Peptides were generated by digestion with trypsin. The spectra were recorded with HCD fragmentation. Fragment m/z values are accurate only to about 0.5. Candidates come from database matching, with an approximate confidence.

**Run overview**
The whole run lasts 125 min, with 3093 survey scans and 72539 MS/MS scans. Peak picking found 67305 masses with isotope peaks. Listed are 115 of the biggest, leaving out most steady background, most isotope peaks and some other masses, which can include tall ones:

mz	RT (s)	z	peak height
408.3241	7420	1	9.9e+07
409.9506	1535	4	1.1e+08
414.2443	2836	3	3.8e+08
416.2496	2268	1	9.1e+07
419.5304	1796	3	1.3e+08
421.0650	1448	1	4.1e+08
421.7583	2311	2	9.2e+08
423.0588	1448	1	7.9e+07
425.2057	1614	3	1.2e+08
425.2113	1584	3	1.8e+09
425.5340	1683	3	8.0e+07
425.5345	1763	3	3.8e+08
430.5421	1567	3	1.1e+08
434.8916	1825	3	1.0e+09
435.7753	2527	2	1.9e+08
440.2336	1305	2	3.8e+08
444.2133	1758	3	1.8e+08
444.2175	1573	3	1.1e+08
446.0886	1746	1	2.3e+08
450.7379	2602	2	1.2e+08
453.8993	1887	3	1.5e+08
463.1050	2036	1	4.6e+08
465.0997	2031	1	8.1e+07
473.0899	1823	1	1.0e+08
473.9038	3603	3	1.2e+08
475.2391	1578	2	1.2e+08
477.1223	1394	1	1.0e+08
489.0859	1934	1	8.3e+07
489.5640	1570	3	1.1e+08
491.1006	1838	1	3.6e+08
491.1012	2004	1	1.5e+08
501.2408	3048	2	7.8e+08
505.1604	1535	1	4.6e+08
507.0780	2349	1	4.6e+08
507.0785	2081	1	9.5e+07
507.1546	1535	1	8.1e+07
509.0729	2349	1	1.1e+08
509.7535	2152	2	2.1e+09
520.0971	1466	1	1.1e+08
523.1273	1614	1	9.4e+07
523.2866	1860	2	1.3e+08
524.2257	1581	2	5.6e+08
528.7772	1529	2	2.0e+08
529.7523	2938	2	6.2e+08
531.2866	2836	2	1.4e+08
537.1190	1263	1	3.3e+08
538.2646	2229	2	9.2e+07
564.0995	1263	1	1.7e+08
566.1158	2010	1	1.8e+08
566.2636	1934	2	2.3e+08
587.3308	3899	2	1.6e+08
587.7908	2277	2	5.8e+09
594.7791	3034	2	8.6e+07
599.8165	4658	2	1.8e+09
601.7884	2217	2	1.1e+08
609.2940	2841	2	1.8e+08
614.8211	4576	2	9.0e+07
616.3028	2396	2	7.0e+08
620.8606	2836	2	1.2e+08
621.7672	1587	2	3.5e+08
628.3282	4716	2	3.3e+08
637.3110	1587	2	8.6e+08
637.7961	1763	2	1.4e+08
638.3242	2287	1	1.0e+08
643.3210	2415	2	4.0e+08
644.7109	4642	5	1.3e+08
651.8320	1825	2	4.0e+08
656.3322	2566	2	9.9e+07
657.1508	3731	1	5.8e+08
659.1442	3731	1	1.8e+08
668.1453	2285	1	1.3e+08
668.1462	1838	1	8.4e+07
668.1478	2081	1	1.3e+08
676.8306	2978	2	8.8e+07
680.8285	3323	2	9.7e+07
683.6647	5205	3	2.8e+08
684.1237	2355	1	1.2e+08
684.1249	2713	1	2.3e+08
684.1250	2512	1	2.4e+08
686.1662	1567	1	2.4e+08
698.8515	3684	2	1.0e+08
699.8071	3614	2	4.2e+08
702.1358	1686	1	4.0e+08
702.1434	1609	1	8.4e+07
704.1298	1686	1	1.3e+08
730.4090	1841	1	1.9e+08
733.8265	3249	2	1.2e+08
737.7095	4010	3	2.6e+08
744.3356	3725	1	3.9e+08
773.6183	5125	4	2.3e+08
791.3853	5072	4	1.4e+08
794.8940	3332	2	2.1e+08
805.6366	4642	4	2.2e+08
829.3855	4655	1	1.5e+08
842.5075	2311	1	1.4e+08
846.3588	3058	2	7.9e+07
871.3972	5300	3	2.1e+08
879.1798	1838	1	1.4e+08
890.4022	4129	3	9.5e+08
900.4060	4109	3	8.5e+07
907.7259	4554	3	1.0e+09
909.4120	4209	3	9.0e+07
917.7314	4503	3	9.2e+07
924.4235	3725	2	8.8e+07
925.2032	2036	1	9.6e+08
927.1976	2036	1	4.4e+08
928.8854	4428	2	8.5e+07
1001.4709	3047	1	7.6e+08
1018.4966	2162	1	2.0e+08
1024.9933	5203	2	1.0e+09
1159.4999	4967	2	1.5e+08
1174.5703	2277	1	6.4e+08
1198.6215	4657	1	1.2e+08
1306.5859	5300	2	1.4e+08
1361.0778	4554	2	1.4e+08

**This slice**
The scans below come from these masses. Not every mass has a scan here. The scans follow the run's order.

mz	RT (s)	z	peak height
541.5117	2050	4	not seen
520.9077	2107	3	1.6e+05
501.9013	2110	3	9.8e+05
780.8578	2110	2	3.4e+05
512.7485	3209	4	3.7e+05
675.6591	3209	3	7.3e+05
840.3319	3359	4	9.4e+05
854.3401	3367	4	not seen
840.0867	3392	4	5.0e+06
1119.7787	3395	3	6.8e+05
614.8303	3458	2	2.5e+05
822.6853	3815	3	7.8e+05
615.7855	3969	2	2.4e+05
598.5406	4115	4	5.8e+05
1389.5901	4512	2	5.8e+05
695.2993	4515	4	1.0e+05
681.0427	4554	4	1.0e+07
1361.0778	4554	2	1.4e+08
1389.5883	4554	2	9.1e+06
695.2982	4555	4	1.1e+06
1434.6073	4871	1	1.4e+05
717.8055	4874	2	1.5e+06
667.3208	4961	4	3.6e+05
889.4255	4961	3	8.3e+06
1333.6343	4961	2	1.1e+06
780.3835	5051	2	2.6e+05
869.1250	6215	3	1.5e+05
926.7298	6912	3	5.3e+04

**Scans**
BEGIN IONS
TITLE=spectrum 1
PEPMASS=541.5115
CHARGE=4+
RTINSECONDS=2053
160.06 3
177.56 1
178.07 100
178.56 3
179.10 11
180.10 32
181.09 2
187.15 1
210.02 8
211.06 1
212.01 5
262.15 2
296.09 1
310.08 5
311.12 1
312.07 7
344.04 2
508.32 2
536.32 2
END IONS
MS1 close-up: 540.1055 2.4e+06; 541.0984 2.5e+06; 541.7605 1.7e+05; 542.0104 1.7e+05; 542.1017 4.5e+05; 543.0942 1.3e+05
Peak labels: no ion series assigned
Candidate: RPGPGAPAAVTEEEHC(cam)TVER [60%]

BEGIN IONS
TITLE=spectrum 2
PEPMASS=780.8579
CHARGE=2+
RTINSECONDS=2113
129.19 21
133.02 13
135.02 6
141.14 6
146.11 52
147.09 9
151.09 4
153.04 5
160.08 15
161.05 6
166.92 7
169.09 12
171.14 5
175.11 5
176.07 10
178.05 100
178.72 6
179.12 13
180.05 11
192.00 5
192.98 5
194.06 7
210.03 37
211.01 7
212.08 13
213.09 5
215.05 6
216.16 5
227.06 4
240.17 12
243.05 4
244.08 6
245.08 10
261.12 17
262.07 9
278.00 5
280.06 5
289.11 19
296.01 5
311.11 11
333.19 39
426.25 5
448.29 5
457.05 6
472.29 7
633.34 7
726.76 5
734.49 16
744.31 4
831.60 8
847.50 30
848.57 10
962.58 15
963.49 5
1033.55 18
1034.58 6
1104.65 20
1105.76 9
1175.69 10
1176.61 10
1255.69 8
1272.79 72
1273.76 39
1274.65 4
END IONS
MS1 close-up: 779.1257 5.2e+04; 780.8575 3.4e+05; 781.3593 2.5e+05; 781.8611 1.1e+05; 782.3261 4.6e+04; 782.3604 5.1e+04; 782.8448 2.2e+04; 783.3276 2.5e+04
Peak labels: 175.11: y1 +R, 333.19: y3 +GT, 448.29: y4 +D, 633.34: y6 +NA, 734.49: y7 +T, 847.50: y8 +L, 962.58: y9 +D, 1033.55: y10 +A, 1104.65: y11 +A, 1175.69: y12 +A, 1272.79: y13 +P, 129.19: b2 +GA, 289.11: b3 +C(cam), 1255.69: y13-17, 261.12: a3, 848.57: y8 isotope, 963.49: y9 isotope, 1034.58: y10 isotope, 1105.76: y11 isotope, 1273.76: y13 isotope
Candidate: GAC(cam)PAAADLTNADGTR [99%]

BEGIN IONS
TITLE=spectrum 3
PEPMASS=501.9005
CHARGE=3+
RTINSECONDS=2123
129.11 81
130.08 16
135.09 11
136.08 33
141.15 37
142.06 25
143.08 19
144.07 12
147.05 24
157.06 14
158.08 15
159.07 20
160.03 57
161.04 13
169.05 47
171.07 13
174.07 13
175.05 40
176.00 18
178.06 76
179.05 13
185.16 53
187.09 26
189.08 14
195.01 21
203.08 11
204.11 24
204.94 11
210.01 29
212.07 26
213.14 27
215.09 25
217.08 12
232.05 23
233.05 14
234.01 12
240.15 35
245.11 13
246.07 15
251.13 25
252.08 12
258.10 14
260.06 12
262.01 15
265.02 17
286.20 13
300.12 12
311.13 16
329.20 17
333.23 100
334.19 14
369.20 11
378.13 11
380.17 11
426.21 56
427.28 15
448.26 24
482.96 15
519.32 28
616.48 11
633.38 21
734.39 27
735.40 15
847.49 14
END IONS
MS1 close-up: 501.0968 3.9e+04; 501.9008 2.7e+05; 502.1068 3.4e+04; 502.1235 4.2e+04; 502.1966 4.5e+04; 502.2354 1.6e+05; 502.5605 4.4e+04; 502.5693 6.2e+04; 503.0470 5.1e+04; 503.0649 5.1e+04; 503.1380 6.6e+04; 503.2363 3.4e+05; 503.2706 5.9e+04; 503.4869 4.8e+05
Relative to scan 2, this peptide measures about 57.02 Da lighter. The peaks in common include that scan's b2, y1, y3, y4, y6, y7 and y8. Moved by the same mass: that scan's b3 to 232.05.
Peak labels: 175.05: y1 +R, 333.23: y3 +GT, 448.26: y4 +D, 519.32: y5 +A, 633.38: y6 +N, 734.39: y7 +T, 847.49: y8 +L, 129.11: b2 +GA, 232.05: b3 +C, 311.13: b4-18, 204.11: a3, 329.20: b4 or b8^2+, 735.40: y7 isotope
Candidate: GACPAAADLTNADGTR [99%]

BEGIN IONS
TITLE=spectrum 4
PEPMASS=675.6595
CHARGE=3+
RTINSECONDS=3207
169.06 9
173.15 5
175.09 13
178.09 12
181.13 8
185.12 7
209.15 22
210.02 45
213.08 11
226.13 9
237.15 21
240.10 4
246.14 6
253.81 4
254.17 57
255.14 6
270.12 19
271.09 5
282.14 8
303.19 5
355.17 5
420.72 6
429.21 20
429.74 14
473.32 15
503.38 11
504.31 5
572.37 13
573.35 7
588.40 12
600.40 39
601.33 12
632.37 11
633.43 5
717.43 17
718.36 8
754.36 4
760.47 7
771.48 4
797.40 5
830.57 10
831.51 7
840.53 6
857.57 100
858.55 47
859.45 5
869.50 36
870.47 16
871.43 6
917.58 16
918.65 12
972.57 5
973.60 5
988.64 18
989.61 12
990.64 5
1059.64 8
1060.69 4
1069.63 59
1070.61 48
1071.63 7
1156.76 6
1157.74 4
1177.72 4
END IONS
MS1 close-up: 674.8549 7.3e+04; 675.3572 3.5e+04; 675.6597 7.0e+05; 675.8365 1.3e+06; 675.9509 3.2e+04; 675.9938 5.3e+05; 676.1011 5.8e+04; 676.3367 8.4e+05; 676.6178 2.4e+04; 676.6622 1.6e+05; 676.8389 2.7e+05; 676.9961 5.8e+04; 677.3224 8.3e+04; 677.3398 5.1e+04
Peak labels: 175.09: y1 +R, 246.14: y2 +A, 473.32: y4 +NL, 588.40: y5 +D, 717.43: y6 +E, 830.57: y7 +L, 917.58: y8 +S, 988.64: y9 +A, 1059.64: y10 +A, 1156.76: y11 +P, 600.40: b6, 754.36: b8 +PG, 869.50: b9 +D, 572.37: a6, 601.33: b6 isotope, 718.36: y6 isotope, 870.47: b9 isotope, 918.65: y8 isotope, 989.61: y9 isotope, 1060.69: y10 isotope, 1157.74: y11 isotope
Candidate: RGEEGAPGDPAASLEDNLAR [99%]

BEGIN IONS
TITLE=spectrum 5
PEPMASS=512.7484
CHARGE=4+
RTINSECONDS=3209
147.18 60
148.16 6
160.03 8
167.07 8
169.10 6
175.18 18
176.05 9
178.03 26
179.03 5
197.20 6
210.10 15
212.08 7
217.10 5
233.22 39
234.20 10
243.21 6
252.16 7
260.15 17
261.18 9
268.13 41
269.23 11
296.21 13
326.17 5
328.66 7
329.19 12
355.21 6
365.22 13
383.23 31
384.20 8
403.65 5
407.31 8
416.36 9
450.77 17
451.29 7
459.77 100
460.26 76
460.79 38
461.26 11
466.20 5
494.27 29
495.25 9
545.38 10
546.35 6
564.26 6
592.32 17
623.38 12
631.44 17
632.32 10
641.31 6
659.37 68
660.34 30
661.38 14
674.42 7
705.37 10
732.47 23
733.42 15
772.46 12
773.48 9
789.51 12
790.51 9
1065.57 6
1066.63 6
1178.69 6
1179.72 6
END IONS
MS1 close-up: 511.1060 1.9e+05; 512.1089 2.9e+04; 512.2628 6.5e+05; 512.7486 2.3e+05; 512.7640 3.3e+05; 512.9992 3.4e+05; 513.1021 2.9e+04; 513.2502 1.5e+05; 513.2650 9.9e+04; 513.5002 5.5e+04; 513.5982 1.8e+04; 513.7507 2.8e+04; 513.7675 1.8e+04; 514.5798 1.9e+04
Peak labels: 175.18: y1 +R, 416.36: y3 +IK, 545.38: y4 +E, 674.42: y5 +E, 789.51: y6 +D, 459.77: y7^2+ +E, 1065.57: y8 +F, 1178.69: y9 +L, 772.46: y6-17, 243.21: b2-18, 233.22: a2, 1179.72: y9 isotope
Candidate: FIEGGDGH(cam)LFEDEEIKR [35%] / FIE(cam)GGDGHLFEDEEIKR [15%] / FIEGGD(cam)GHLFEDEEIKR [15%] / (cam)-FIEGGDGHLFEDEEIKR [10%]
The peaks do not settle the modification site.

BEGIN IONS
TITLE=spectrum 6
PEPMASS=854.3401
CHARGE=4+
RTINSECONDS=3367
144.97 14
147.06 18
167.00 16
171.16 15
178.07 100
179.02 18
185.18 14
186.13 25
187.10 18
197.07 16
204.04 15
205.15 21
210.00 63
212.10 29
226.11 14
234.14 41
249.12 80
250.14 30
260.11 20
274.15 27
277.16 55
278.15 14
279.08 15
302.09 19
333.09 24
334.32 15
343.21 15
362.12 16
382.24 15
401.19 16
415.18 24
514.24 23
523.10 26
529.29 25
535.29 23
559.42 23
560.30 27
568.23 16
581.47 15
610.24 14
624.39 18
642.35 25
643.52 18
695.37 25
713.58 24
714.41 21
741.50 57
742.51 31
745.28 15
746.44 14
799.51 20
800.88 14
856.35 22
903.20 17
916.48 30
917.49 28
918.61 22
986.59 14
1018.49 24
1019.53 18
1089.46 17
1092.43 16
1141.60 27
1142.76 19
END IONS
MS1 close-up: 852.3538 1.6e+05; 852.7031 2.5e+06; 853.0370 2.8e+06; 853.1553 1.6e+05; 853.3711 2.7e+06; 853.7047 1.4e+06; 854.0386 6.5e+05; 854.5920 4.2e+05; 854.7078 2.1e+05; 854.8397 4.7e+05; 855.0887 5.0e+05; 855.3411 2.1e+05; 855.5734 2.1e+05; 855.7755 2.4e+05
Peak labels: 147.06: y1 +K, 234.14: y2 +S, 333.09: y3 +V, 535.29: y5 +SD, 695.37: y6 +C(cam), 1018.49: y8 +YC(cam), 343.21: b3 +KVD, 529.29: b5 +AD, 642.35: b6 +L, 741.50: b7 +V, 916.48: b15^2+, 624.39: b6-18, 742.51: b7 isotope, 1019.53: y8 isotope
Candidate: KVDADLVC(cam)PDFC(cam)C(cam)GH(cam)C(cam)YNQYC(cam)C(cam)SDVSK [30%]

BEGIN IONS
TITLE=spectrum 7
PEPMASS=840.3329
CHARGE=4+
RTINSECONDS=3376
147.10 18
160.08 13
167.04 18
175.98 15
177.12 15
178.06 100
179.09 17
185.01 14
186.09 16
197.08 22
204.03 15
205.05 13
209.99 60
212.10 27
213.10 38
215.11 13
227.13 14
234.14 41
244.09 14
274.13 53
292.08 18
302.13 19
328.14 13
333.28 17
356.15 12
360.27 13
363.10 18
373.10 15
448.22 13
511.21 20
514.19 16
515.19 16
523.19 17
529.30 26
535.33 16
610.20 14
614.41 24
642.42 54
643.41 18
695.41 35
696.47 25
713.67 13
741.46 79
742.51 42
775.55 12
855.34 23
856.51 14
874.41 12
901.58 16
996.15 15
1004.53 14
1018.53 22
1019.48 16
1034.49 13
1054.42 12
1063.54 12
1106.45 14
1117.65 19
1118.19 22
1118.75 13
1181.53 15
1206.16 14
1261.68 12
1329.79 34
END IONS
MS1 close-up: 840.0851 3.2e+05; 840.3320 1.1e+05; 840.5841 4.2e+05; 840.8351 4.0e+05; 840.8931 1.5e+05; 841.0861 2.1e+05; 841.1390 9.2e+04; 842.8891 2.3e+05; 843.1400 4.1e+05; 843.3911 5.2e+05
Peak labels: 147.10: y1 +K, 234.14: y2 +S, 333.28: y3 +V, 448.22: y4 +D, 535.33: y5 +S, 695.41: y6 +C(cam), 855.34: y7 +C(cam), 1018.53: y8 +Y, 529.30: b5, 642.42: b6 +L, 741.46: b7 +V, 901.58: b8 +C(cam), 1106.45: b18^2+, 511.21: b5-18, 614.41: a6, 643.41: b6 isotope, 742.51: b7 isotope, 856.51: y7 isotope, 1019.48: y8 isotope
Candidate: KVDADLVC(cam)PDFC(cam)C(cam)GHC(cam)YNQ(deam)YC(cam)C(cam)SDVSK [50%] / KVDADLVC(cam)PDFC(cam)C(cam)GHC(cam)YN(deam)QYC(cam)C(cam)SDVSK [35%] / KVDADLVC(cam)PDFC(cam)C(cam)GHC(cam)YNQYC(cam)C(cam)SDVSK as its M+1 isotope [10%]

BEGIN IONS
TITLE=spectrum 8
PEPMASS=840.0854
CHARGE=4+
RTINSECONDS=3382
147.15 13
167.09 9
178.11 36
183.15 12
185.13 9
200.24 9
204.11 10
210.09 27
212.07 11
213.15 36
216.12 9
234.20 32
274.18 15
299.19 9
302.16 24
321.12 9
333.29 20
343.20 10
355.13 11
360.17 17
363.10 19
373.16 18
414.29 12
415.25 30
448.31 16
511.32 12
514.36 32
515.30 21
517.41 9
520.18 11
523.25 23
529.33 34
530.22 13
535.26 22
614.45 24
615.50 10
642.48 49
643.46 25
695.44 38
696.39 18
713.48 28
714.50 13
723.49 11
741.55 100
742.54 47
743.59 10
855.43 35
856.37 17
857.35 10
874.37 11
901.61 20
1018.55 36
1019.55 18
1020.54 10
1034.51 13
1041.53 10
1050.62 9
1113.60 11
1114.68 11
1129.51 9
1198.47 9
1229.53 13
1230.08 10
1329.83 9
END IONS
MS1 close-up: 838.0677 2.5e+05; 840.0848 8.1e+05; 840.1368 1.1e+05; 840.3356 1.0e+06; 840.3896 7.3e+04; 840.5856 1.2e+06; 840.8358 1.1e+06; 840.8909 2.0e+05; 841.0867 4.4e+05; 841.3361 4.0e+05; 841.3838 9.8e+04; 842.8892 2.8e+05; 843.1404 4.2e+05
Peak labels: 147.15: y1 +K, 234.20: y2 +S, 333.29: y3 +V, 448.31: y4 +D, 535.26: y5 +S, 695.44: y6 +C(cam), 855.43: y7 +C(cam), 1018.55: y8 +Y, 343.20: b3 +KVD, 414.29: b4 +A, 529.33: b5 +D, 642.48: b6 +L, 741.55: b7 +V, 901.61: b8 +C(cam), 1113.60: b10 +PD, 517.41: y5-18, 1129.51: y9-17, 511.32: b5-18, 723.49: b7-18, 200.24: a2, 614.45: a6, 713.48: a7, 530.22: b5 isotope, 643.46: b6 isotope, 696.39: y6 isotope, 742.54: b7 isotope, 856.37: y7 isotope, 1019.55: y8 isotope
Candidate: KVDADLVC(cam)PDFC(cam)C(cam)GHC(cam)YNQYC(cam)C(cam)SDVSK [99%]

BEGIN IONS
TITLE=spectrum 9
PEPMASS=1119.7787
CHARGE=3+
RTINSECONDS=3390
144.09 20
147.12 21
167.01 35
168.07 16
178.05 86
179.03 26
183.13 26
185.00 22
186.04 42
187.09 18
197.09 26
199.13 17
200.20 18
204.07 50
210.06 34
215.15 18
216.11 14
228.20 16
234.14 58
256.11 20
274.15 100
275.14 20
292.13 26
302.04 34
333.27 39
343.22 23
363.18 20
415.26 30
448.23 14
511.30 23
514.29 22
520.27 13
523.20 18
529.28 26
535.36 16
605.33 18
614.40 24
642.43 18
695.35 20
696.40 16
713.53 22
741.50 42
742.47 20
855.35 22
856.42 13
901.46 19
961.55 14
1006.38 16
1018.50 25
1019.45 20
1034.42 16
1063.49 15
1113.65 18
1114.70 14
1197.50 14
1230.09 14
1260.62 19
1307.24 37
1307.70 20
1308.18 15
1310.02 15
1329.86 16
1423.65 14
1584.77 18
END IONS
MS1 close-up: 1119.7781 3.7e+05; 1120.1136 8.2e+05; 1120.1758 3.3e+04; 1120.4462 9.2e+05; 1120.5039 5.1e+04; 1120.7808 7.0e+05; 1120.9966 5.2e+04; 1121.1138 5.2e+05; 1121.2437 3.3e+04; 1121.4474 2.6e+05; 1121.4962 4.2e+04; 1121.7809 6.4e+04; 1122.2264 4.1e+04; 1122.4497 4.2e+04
Same neutral mass as scan 8, at another charge and at about the same time. Recurring here: scan 8's y1, y2, y3, y4, y5, y6, y7 and y8.
Peak labels: 147.12: y1 +K, 234.14: y2 +S, 333.27: y3 +V, 167.01: y3^2+, 448.23: y4 +D, 535.36: y5 +S, 695.35: y6 +C(cam), 855.35: y7 +C(cam), 1018.50: y8 +Y, 1423.65: y11 +YNQ, 228.20: b2 +KV, 343.22: b3 +D, 529.28: b5 +AD, 642.43: b6 +L, 741.50: b7 +V, 901.46: b8 +C(cam), 1260.62: b11 +PDF, 511.30: b5-18, 200.20: a2, 614.40: a6, 742.47: b7 isotope, 856.42: y7 isotope, 1019.45: y8 isotope
Candidate: KVDADLVC(cam)PDFC(cam)C(cam)GHC(cam)YNQYC(cam)C(cam)SDVSK [99%]

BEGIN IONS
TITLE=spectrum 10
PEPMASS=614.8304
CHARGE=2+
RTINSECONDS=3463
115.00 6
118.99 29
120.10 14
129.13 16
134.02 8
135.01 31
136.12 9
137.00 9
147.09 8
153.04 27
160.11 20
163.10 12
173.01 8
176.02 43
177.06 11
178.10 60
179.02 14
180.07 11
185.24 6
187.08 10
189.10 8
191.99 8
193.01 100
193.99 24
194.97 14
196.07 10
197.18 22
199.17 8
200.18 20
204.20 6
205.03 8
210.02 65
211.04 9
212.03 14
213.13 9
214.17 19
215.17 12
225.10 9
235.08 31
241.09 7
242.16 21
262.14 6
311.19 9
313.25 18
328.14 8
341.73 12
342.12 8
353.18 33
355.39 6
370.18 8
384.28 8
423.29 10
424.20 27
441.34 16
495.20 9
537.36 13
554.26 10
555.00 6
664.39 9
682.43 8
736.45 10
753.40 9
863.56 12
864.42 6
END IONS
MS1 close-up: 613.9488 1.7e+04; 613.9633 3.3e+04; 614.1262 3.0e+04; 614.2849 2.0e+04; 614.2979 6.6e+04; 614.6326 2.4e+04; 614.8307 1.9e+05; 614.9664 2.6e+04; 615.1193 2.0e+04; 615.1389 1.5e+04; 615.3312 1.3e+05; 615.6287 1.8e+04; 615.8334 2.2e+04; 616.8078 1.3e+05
Peak labels: 134.02: y1 +D, 235.08: y2 +T, 242.16: b2 +QL, 370.18: b3 +Q, 441.34: b4 +A, 554.26: b5 +L, 682.43: b6 +Q, 753.40: b7 +A, 225.10: b2-17, 353.18: b3-17, 423.29: b4-18, 424.20: b4-17, 537.36: b5-17, 664.39: b6-18, 736.45: b7-17, 863.56: b8-18, 214.17: a2, 342.12: a3
Candidate: QLQALQAQLTD [99%]

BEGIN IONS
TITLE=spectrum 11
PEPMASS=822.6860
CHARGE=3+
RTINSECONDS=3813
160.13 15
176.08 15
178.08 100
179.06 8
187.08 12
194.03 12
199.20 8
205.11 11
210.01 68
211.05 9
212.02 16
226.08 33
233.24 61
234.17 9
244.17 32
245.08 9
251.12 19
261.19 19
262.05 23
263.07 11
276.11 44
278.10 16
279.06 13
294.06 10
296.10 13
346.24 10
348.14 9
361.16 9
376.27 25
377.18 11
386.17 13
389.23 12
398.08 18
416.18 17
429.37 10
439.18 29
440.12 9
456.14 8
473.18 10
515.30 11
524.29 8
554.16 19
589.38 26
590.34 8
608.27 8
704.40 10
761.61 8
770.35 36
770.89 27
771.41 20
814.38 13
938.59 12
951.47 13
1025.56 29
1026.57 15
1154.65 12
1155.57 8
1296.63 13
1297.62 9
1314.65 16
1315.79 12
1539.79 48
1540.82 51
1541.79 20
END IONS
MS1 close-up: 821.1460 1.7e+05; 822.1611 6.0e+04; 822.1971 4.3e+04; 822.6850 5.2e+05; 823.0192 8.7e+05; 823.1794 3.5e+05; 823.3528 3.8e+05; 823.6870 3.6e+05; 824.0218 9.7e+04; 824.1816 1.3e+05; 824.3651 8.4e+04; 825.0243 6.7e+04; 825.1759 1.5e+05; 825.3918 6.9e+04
Peak labels: 244.17: y2 +PK, 429.37: y4 +GK, 589.38: y5 +C(cam), 704.40: y6 +D, 938.59: y8 +SF, 1025.56: y9 +S, 1154.65: y10 +E, 1314.65: y11 +C(cam), 439.18: y11^3+, 1539.79: y13 +PQ, 770.35: y13^2+, 261.19: b2 +LF, 376.27: b3 +D, 814.38: b6 +YC(cam)D, 226.08: y2-18, 1296.63: y11-18, 233.24: a2, 590.34: y5 isotope, 1026.57: y9 isotope, 1155.57: y10 isotope, 1297.62: y11-18 isotope, 1315.79: y11 isotope, 1540.82: y13 isotope
Candidate: LFDYC(cam)DIPQC(cam)ESSFDC(cam)GKPK [99%]

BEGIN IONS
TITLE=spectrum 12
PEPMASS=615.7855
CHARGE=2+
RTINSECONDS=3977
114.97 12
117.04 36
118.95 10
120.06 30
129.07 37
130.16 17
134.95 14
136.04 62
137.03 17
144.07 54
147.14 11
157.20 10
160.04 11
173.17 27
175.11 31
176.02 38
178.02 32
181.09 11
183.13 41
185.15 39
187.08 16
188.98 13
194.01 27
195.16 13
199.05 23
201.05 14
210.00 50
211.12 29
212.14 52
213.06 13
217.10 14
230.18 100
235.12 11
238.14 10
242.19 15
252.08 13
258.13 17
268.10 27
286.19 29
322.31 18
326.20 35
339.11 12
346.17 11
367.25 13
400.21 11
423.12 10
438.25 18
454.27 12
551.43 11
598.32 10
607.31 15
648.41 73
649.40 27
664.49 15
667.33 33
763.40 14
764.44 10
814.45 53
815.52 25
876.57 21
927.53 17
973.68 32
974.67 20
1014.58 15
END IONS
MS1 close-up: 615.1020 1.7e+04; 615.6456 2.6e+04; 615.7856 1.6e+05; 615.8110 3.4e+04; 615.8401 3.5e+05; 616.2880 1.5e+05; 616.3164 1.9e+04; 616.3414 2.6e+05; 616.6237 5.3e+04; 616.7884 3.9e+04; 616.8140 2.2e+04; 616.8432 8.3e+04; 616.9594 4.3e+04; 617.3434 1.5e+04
Peak labels: 175.11: y1 +R, 322.31: y2 +F, 667.33: y5 +SEE, 814.45: y6 +F, 927.53: y7 +L, 1014.58: y8 +S, 217.10: b2 +DT, 157.20: y1-18, 199.05: b2-18, 286.19: b3-18, 188.98: a2, 120.06: imm F, 815.52: y6 isotope
Candidate: DTSLFSEEFR [99%]

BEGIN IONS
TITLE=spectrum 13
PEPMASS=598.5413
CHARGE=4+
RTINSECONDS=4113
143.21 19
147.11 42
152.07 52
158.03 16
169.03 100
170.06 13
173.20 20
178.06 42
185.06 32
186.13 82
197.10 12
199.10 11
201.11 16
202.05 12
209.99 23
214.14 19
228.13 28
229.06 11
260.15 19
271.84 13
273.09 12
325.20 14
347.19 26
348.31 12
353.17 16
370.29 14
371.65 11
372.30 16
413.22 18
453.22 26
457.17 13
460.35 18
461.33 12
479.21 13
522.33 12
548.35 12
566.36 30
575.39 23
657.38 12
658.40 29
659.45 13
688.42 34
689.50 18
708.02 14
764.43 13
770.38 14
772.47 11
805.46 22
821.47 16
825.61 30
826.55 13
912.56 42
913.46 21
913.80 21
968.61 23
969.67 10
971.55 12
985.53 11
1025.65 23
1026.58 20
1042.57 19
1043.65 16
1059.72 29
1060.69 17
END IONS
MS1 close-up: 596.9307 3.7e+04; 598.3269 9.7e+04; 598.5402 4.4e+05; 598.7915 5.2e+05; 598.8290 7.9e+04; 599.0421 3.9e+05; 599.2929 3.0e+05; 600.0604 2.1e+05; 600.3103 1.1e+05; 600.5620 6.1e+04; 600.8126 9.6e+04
Peak labels: 147.11: y1 +K, 260.15: y2 +L, 347.19: y3 +S, 460.35: y4 +I, 575.39: y5 +D, 688.42: y6 +I, 825.61: y7 +H, 912.56: y8 +S, 1059.72: y9 +F, 186.13: b2 +GQ, 158.03: a2, 1042.57: y9-17 or b10-18, 689.50: y6 isotope, 826.55: y7 isotope, 913.46: y8 isotope, 1060.69: y9 isotope
Candidate: GQPATM(cam)GC(cam)SISNAFSHIDISLK [55%]

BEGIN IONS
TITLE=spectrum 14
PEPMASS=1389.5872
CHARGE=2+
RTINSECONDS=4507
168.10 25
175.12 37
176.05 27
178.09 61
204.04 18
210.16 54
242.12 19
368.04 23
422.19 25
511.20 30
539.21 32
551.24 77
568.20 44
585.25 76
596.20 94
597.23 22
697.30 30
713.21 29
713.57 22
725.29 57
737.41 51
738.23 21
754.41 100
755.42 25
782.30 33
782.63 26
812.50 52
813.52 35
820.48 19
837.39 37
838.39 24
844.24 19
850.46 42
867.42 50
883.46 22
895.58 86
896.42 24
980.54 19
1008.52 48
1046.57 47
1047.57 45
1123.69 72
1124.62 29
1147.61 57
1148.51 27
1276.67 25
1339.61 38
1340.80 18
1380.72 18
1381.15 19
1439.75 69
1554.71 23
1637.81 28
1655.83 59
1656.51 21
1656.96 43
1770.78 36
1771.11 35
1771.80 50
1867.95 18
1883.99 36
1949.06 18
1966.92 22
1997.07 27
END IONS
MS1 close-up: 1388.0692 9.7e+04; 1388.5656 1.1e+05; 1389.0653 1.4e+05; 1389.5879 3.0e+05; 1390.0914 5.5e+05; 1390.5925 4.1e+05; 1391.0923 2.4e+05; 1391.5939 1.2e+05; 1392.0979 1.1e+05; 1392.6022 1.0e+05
Peak labels: 175.12: y1 +R, 422.19: y3 +SC(cam), 585.25: y4 +Y, 713.21: y5 +Q, 812.50: y6 +V, 883.46: y7 +A, 1046.57: y8 +Y, 1147.61: y9 +T, 1276.67: y10 +E, 1439.75: y11 +Y, 1554.71: y12 +D, 1655.83: y13 +T, 1770.78: y14 +D, 1883.99: y15 +I, 1997.07: y16 +I, 596.20: b5, 782.30: b6 +W, 895.58: b7 +I, 1008.52: b8 +I, 1123.69: b9 +D, 1339.61: b11 +TD, 1966.92: b16, 1637.81: y13-18, 754.41: a6, 980.54: a8, 1867.95: a15, 1380.72: parent-18^2+, 597.23: b5 isotope, 813.52: y6 isotope, 896.42: b7 isotope, 1124.62: b9 isotope, 1148.51: y9 isotope, 1340.80: b11 isotope
Candidate: GNDDH(cam)WIIDTDYETYAVQYSC(cam)R [35%] / (cam)-GNDDHWIIDTDYETYAVQYSC(cam)R [15%] / GND(cam)DHWIIDTDYETYAVQYSC(cam)R [10%] / GNDD(cam)HWIIDTDYETYAVQYSC(cam)R [10%]
The peaks do not settle the modification site.

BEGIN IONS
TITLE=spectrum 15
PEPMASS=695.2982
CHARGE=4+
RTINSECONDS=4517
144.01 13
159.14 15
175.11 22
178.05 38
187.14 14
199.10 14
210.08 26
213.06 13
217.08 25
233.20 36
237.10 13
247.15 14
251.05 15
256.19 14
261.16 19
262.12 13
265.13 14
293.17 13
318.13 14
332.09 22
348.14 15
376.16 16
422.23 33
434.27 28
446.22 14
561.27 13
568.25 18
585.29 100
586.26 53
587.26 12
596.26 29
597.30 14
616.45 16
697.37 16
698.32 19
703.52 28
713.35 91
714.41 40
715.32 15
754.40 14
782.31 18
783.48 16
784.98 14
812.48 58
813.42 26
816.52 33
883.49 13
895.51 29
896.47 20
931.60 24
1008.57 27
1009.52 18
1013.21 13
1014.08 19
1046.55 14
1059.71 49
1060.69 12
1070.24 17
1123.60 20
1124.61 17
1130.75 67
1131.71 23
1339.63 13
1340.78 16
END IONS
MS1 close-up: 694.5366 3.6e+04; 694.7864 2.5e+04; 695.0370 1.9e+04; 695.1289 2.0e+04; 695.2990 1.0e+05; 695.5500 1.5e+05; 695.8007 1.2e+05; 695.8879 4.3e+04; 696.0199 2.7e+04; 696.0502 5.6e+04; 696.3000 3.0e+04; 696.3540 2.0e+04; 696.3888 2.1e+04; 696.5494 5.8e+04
Peak labels: 175.11: y1 +R, 422.23: y3 +SC(cam), 585.29: y4 +Y, 293.17: y4^2+, 713.35: y5 +Q, 812.48: y6 +V, 883.49: y7 +A, 1046.55: y8 +Y, 596.26: b5, 782.31: b6 +W, 895.51: b7 +I, 1008.57: b8 +I, 1123.60: b9 +D, 1339.63: b11 +TD, 816.52: b13^2+ +YE, 318.13: y2-17, 144.01: a2 or b3^2+, 568.25: y4-17 or a5, 159.14: imm W, 597.30: b5 isotope, 714.41: y5 isotope, 813.42: y6 isotope, 896.47: b7 isotope, 1009.52: b8 isotope, 1124.61: b9 isotope
Candidate: GNDDH(cam)WIIDTDYETYAVQYSC(cam)R [35%] / (cam)-GNDDHWIIDTDYETYAVQYSC(cam)R [25%] / GNDD(cam)HWIIDTDYETYAVQYSC(cam)R [5%] / GND(cam)DHWIIDTDYETYAVQYSC(cam)R [5%]
The peaks do not settle the modification site.

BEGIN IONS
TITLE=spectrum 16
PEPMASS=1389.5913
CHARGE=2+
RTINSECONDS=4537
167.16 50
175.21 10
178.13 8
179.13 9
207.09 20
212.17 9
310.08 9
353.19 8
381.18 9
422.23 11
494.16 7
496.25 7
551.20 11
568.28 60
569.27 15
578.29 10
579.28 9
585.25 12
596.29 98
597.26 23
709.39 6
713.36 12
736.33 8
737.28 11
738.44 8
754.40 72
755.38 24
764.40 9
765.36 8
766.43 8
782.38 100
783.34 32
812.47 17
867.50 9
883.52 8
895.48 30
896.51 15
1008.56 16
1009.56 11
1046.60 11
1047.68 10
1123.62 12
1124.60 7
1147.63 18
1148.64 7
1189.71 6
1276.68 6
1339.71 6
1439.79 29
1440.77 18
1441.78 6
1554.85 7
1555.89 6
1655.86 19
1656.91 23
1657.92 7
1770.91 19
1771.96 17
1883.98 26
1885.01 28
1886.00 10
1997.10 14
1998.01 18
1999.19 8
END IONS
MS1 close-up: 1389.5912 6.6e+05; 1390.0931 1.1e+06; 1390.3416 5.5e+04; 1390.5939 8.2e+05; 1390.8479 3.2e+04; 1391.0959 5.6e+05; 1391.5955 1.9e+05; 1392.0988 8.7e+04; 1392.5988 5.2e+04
Peak labels: 175.21: y1 +R, 422.23: y3 +SC(cam), 585.25: y4 +Y, 713.36: y5 +Q, 812.47: y6 +V, 883.52: y7 +A, 1046.60: y8 +Y, 1147.63: y9 +T, 1276.68: y10 +E, 1439.79: y11 +Y, 1554.85: y12 +D, 1655.86: y13 +T, 1770.91: y14 +D, 1883.98: y15 +I, 1997.10: y16 +I, 596.29: b5, 782.38: b6 +W, 895.48: b7 +I, 1008.56: b8 +I, 1123.62: b9 +D, 1339.71: b11 +TD, 212.17: b2-17, 578.29: b5-18, 764.40: b6-18, 754.40: a6, 867.50: a7, 568.28: a5 or y4-17, 597.26: b5 isotope, 783.34: b6 isotope, 896.51: b7 isotope, 1009.56: b8 isotope, 1124.60: b9 isotope, 1148.64: y9 isotope, 1440.77: y11 isotope, 1555.89: y12 isotope, 1656.91: y13 isotope, 1771.96: y14 isotope, 1885.01: y15 isotope, 1998.01: y16 isotope
Candidate: (cam)-GNDDHWIIDTDYETYAVQYSC(cam)R [65%] / GNDDH(cam)WIIDTDYETYAVQYSC(cam)R [5%]
The peaks do not settle the modification site.

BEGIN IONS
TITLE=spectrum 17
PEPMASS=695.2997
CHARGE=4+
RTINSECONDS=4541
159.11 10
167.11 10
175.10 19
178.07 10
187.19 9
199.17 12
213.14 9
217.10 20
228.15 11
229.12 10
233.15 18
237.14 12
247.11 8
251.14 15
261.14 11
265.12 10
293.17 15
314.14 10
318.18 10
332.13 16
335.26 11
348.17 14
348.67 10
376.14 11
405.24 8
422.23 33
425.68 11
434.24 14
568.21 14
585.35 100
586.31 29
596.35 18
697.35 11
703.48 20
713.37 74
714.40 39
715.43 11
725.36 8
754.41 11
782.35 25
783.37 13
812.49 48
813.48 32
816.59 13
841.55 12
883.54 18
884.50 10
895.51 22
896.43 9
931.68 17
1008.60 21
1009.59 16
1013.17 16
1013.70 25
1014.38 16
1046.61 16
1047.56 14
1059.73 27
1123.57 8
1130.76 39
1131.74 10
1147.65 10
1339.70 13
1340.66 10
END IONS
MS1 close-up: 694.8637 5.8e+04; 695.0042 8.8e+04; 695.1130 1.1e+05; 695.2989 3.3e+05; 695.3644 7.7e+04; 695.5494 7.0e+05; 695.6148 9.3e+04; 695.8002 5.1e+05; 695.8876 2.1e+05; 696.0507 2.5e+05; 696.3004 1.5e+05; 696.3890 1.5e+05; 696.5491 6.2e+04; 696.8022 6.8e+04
Peak labels: 175.10: y1 +R, 335.26: y2 +C(cam), 422.23: y3 +S, 585.35: y4 +Y, 713.37: y5 +Q, 812.49: y6 +V, 883.54: y7 +A, 1046.61: y8 +Y, 1147.65: y9 +T, 596.35: b5, 782.35: b6 +W, 895.51: b7 +I, 1008.60: b8 +I, 1123.57: b9 +D, 1339.70: b11 +TD, 816.59: b13^2+ +YE, 318.18: y2-17, 405.24: y3-17, 754.41: a6, 159.11: imm W, 586.31: y4 isotope, 714.40: y5 isotope, 783.37: b6 isotope, 813.48: y6 isotope, 884.50: y7 isotope, 896.43: b7 isotope, 1009.59: b8 isotope, 1047.56: y8 isotope, 1340.66: b11 isotope
Candidate: (cam)-GNDDHWIIDTDYETYAVQYSC(cam)R [65%]

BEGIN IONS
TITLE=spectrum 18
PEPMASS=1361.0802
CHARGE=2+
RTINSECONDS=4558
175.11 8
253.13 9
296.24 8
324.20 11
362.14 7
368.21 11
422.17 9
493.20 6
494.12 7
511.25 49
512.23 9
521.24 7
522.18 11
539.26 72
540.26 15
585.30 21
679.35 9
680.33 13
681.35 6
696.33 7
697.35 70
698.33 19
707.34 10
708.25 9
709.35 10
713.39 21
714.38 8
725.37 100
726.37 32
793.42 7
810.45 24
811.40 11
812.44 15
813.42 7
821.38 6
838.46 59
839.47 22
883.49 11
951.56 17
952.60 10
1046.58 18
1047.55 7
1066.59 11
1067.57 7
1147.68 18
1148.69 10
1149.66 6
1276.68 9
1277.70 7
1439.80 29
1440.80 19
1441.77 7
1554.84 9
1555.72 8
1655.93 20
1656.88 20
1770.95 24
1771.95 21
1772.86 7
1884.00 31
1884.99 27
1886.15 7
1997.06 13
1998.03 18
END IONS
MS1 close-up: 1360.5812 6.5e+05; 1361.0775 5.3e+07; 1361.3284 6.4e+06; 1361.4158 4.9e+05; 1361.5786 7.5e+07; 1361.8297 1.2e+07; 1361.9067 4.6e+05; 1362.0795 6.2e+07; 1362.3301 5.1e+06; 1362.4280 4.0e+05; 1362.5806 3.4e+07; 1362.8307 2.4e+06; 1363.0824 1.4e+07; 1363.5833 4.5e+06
Peak labels: 175.11: y1 +R, 422.17: y3 +SC(cam), 585.30: y4 +Y, 713.39: y5 +Q, 812.44: y6 +V, 883.49: y7 +A, 1046.58: y8 +Y, 1147.68: y9 +T, 1276.68: y10 +E, 1439.80: y11 +Y, 1554.84: y12 +D, 1655.93: y13 +T, 1770.95: y14 +D, 1884.00: y15 +I, 1997.06: y16 +I, 539.26: b5, 725.37: b6 +W, 838.46: b7 +I, 951.56: b8 +I, 1066.59: b9 +D, 696.33: y5-17, 521.24: b5-18, 522.18: b5-17, 707.34: b6-18, 821.38: b7-17, 511.25: a5, 697.35: a6, 810.45: a7, 540.26: b5 isotope, 714.38: y5 isotope, 726.37: b6 isotope, 813.42: y6 isotope, 839.47: b7 isotope, 952.60: b8 isotope, 1047.55: y8 isotope, 1067.57: b9 isotope, 1148.69: y9 isotope, 1277.70: y10 isotope, 1440.80: y11 isotope, 1555.72: y12 isotope, 1656.88: y13 isotope, 1771.95: y14 isotope, 1884.99: y15 isotope, 1998.03: y16 isotope
Candidate: GNDDHWIIDTDYETYAVQYSC(cam)R [99%]

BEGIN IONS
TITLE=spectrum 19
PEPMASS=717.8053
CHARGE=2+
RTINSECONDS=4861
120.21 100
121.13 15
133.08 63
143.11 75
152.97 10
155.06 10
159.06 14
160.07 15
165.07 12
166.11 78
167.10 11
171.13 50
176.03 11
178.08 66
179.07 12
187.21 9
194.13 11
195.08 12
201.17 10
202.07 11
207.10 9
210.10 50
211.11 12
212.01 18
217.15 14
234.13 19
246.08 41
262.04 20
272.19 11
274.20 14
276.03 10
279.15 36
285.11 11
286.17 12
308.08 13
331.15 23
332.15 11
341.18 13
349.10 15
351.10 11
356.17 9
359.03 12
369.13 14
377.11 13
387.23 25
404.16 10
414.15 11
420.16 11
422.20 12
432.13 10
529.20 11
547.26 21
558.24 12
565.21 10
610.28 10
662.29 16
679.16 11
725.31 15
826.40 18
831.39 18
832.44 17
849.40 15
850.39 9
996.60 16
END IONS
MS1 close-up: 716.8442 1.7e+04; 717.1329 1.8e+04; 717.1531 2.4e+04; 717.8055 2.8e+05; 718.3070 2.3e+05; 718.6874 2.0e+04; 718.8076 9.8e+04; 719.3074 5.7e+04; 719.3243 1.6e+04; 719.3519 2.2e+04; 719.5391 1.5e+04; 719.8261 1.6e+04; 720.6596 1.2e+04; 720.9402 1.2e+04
Peak labels: 166.11: y1 +F, 279.15: y2 +L, 171.13: b2 +AV, 272.19: b3 +T, 387.23: b4 +D, 547.26: b5 +C(cam), 849.40: b8 +TSN, 369.13: b4-18, 529.20: b5-18, 831.39: b8-18, 143.11: a2, 120.21: imm F, 850.39: b8 isotope
Candidate: AVTDC(cam)TSNFC(cam)LF [99%]

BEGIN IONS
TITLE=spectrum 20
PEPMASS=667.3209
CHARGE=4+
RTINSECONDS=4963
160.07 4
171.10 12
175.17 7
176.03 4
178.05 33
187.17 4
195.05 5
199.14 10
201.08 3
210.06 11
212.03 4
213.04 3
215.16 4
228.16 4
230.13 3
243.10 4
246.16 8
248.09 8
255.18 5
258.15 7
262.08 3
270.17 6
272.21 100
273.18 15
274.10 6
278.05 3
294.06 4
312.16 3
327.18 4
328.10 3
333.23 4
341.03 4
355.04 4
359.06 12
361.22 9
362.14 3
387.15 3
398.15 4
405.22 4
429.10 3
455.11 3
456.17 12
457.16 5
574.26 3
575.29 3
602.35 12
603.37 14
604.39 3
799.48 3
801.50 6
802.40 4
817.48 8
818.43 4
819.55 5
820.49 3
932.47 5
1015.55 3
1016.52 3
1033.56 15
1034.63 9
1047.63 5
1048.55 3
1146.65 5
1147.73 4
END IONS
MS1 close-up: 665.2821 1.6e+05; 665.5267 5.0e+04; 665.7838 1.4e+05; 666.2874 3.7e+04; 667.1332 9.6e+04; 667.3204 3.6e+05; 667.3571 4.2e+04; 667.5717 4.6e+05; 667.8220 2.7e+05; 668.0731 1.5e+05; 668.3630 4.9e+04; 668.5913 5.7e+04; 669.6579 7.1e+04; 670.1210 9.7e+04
Peak labels: 175.17: y1 +R, 272.21: y2 +P, 387.15: y3 +D, 602.35: y5 +TN, 932.47: y8 +DSQ, 1033.56: y9 +T, 1146.65: y10 +I, 199.14: b2 +VV, 327.18: b3 +Q, 456.17: b4 +E, 603.37: b5 +F, 819.55: b7 +ES, 1047.63: b9 +VE, 255.18: y2-17, 799.48: y7-18, 1015.55: y9-18, 171.10: a2, 817.48: y7 or b14^2+, 457.16: b4 isotope, 604.39: b5 isotope, 820.49: b7 isotope, 1034.63: y9 isotope, 1048.55: b9 isotope, 1147.73: y10 isotope
Candidate: VVQEFESVELSC(cam)IITDSQTNDPR [99%]

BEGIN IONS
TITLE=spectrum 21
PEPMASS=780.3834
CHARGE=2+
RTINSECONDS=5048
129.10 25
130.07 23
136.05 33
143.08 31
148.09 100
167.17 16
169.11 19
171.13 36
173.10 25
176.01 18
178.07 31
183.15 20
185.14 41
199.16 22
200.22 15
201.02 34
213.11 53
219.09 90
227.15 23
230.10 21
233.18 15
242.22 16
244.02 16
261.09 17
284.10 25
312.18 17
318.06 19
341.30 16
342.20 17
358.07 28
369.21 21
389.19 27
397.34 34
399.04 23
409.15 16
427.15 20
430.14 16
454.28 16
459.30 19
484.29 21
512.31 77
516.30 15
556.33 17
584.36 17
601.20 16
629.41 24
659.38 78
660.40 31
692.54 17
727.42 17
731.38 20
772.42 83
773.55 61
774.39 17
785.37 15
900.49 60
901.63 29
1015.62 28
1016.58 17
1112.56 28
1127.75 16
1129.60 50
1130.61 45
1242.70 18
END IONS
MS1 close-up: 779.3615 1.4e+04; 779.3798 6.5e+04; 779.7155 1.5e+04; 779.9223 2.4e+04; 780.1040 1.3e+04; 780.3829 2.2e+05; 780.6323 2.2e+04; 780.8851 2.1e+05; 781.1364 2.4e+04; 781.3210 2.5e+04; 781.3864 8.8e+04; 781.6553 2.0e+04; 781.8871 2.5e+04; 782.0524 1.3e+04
Peak labels: 148.09: y1 +E, 219.09: y2 +A, 660.40: y6, 213.11: b2 +DP, 342.20: b3 +E, 512.31: b5 +GL, 659.38: b6 +F, 772.42: b7 +L, 900.49: b8 +Q, 1015.62: b9 +D, 1129.60: b10 +N, 1242.70: b11 +I, 1112.56: b10-17, 185.14: a2, 484.29: a5, 1016.58: b9 isotope, 1130.61: b10 isotope
Candidate: DPEGLFLQDNIVAE [99%]

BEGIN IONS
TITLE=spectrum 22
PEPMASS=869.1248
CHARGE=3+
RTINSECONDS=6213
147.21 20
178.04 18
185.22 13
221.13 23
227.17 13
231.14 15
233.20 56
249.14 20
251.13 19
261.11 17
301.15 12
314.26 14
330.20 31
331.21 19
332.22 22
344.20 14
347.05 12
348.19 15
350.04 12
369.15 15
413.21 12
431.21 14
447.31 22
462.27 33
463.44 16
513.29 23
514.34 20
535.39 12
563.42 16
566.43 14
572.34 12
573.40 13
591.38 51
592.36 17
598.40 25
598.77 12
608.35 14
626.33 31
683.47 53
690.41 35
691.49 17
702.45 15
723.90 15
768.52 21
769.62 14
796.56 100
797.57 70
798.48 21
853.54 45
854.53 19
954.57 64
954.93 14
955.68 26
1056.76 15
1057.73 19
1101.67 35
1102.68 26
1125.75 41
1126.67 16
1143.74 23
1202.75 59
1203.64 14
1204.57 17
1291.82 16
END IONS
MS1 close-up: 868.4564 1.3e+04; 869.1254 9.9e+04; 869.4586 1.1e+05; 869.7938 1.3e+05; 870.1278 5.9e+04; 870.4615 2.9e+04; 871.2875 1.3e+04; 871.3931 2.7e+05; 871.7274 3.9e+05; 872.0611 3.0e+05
Peak labels: 147.21: y1 +K, 462.27: y4 +DSI, 591.38: y5 +E, 690.41: y6 +V, 853.54: y7 +Y, 954.57: y8 +T, 1101.67: y9 +F, 1202.75: y10 +T, 513.29: b4, 626.33: b5 +L, 683.47: b6 +G, 796.56: b7 +L, 447.31: b8^2+ +P, 1056.76: b9 +Y, 1143.74: b10 +S, 572.34: b10^2+, 702.45: b12^2+ +FL, 573.40: y5-18, 608.35: b5-18, 1125.75: b10-18, 185.22: a2, 598.40: a5, 768.52: a7, 592.36: y5 isotope, 691.49: y6 isotope, 854.53: y7 isotope, 1102.68: y9 isotope, 1126.67: b10-18 isotope, 1203.64: y10 isotope
Candidate: LVYHLGLPYSFLTFTYVEDSIK [99%]

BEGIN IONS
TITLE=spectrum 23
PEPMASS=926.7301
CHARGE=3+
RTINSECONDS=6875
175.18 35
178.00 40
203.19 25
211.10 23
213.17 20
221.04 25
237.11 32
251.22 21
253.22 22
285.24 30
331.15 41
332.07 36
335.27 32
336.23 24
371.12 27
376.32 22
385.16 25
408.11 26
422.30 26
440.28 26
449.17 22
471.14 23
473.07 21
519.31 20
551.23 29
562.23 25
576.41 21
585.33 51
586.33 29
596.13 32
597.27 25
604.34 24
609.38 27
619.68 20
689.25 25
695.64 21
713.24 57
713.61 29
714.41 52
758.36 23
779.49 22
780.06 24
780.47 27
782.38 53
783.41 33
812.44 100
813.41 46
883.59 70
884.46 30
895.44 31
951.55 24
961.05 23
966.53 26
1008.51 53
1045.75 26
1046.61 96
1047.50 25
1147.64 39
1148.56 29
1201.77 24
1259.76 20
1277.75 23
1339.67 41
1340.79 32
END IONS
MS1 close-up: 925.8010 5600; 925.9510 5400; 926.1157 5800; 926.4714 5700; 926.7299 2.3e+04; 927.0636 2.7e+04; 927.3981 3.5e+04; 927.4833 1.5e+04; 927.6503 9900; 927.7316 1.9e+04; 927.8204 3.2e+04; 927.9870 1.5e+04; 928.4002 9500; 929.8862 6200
Peak labels: 175.18: y1 +R, 335.27: y2 +C(cam), 422.30: y3 +S, 585.33: y4 +Y, 713.24: y5 +Q, 812.44: y6 +V, 883.59: y7 +A, 1046.61: y8 +Y, 1147.64: y9 +T, 782.38: b6, 895.44: b7 +I, 1008.51: b8 +I, 562.23: b9^2+ +D, 1339.67: b11 +TD, 385.16: b4-17, 783.41: b6 isotope, 813.41: y6 isotope, 884.46: y7 isotope, 1047.50: y8 isotope, 1148.56: y9 isotope, 1340.79: b11 isotope
Candidate: GNDDH(cam)WIIDTDYETYAVQYSC(cam)R [45%] / (cam)-GNDDHWIIDTDYETYAVQYSC(cam)R [15%] / GND(cam)DHWIIDTDYETYAVQYSC(cam)R [5%] / GNDD(cam)HWIIDTDYETYAVQYSC(cam)R [5%]
The peaks do not settle the modification site.

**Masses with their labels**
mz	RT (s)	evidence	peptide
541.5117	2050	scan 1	RPGPGAPAAVTEEEHC(cam)TVER (uncertain)
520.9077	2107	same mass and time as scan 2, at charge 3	GAC(cam)PAAADLTNADGTR
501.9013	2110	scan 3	GACPAAADLTNADGTR
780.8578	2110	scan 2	GAC(cam)PAAADLTNADGTR
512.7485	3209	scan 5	FIEGGDGH(cam)LFEDEEIKR (only a guess)
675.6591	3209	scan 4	RGEEGAPGDPAASLEDNLAR
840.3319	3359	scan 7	KVDADLVC(cam)PDFC(cam)C(cam)GHC(cam)YNQ(deam)YC(cam)C(cam)SDVSK (modification uncertain)
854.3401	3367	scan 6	KVDADLVC(cam)PDFC(cam)C(cam)GH(cam)C(cam)YNQYC(cam)C(cam)SDVSK (only a guess)
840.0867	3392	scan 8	KVDADLVC(cam)PDFC(cam)C(cam)GHC(cam)YNQYC(cam)C(cam)SDVSK
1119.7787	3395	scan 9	KVDADLVC(cam)PDFC(cam)C(cam)GHC(cam)YNQYC(cam)C(cam)SDVSK
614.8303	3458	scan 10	QLQALQAQLTD
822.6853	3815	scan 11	LFDYC(cam)DIPQC(cam)ESSFDC(cam)GKPK
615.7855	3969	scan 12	DTSLFSEEFR
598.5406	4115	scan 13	GQPATM(cam)GC(cam)SISNAFSHIDISLK (uncertain)
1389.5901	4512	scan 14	GNDDH(cam)WIIDTDYETYAVQYSC(cam)R (only a guess)
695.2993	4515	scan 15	GNDDH(cam)WIIDTDYETYAVQYSC(cam)R (only a guess)
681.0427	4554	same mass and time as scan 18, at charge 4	GNDDHWIIDTDYETYAVQYSC(cam)R
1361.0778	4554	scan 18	GNDDHWIIDTDYETYAVQYSC(cam)R
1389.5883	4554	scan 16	(cam)-GNDDHWIIDTDYETYAVQYSC(cam)R (uncertain)
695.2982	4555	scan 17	(cam)-GNDDHWIIDTDYETYAVQYSC(cam)R (uncertain)
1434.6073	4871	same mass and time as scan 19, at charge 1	AVTDC(cam)TSNFC(cam)LF
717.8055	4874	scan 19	AVTDC(cam)TSNFC(cam)LF
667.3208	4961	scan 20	VVQEFESVELSC(cam)IITDSQTNDPR
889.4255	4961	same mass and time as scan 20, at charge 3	VVQEFESVELSC(cam)IITDSQTNDPR
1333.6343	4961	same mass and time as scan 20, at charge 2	VVQEFESVELSC(cam)IITDSQTNDPR
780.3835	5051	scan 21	DPEGLFLQDNIVAE
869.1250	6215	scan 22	LVYHLGLPYSFLTFTYVEDSIK
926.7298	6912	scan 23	GNDDH(cam)WIIDTDYETYAVQYSC(cam)R (only a guess)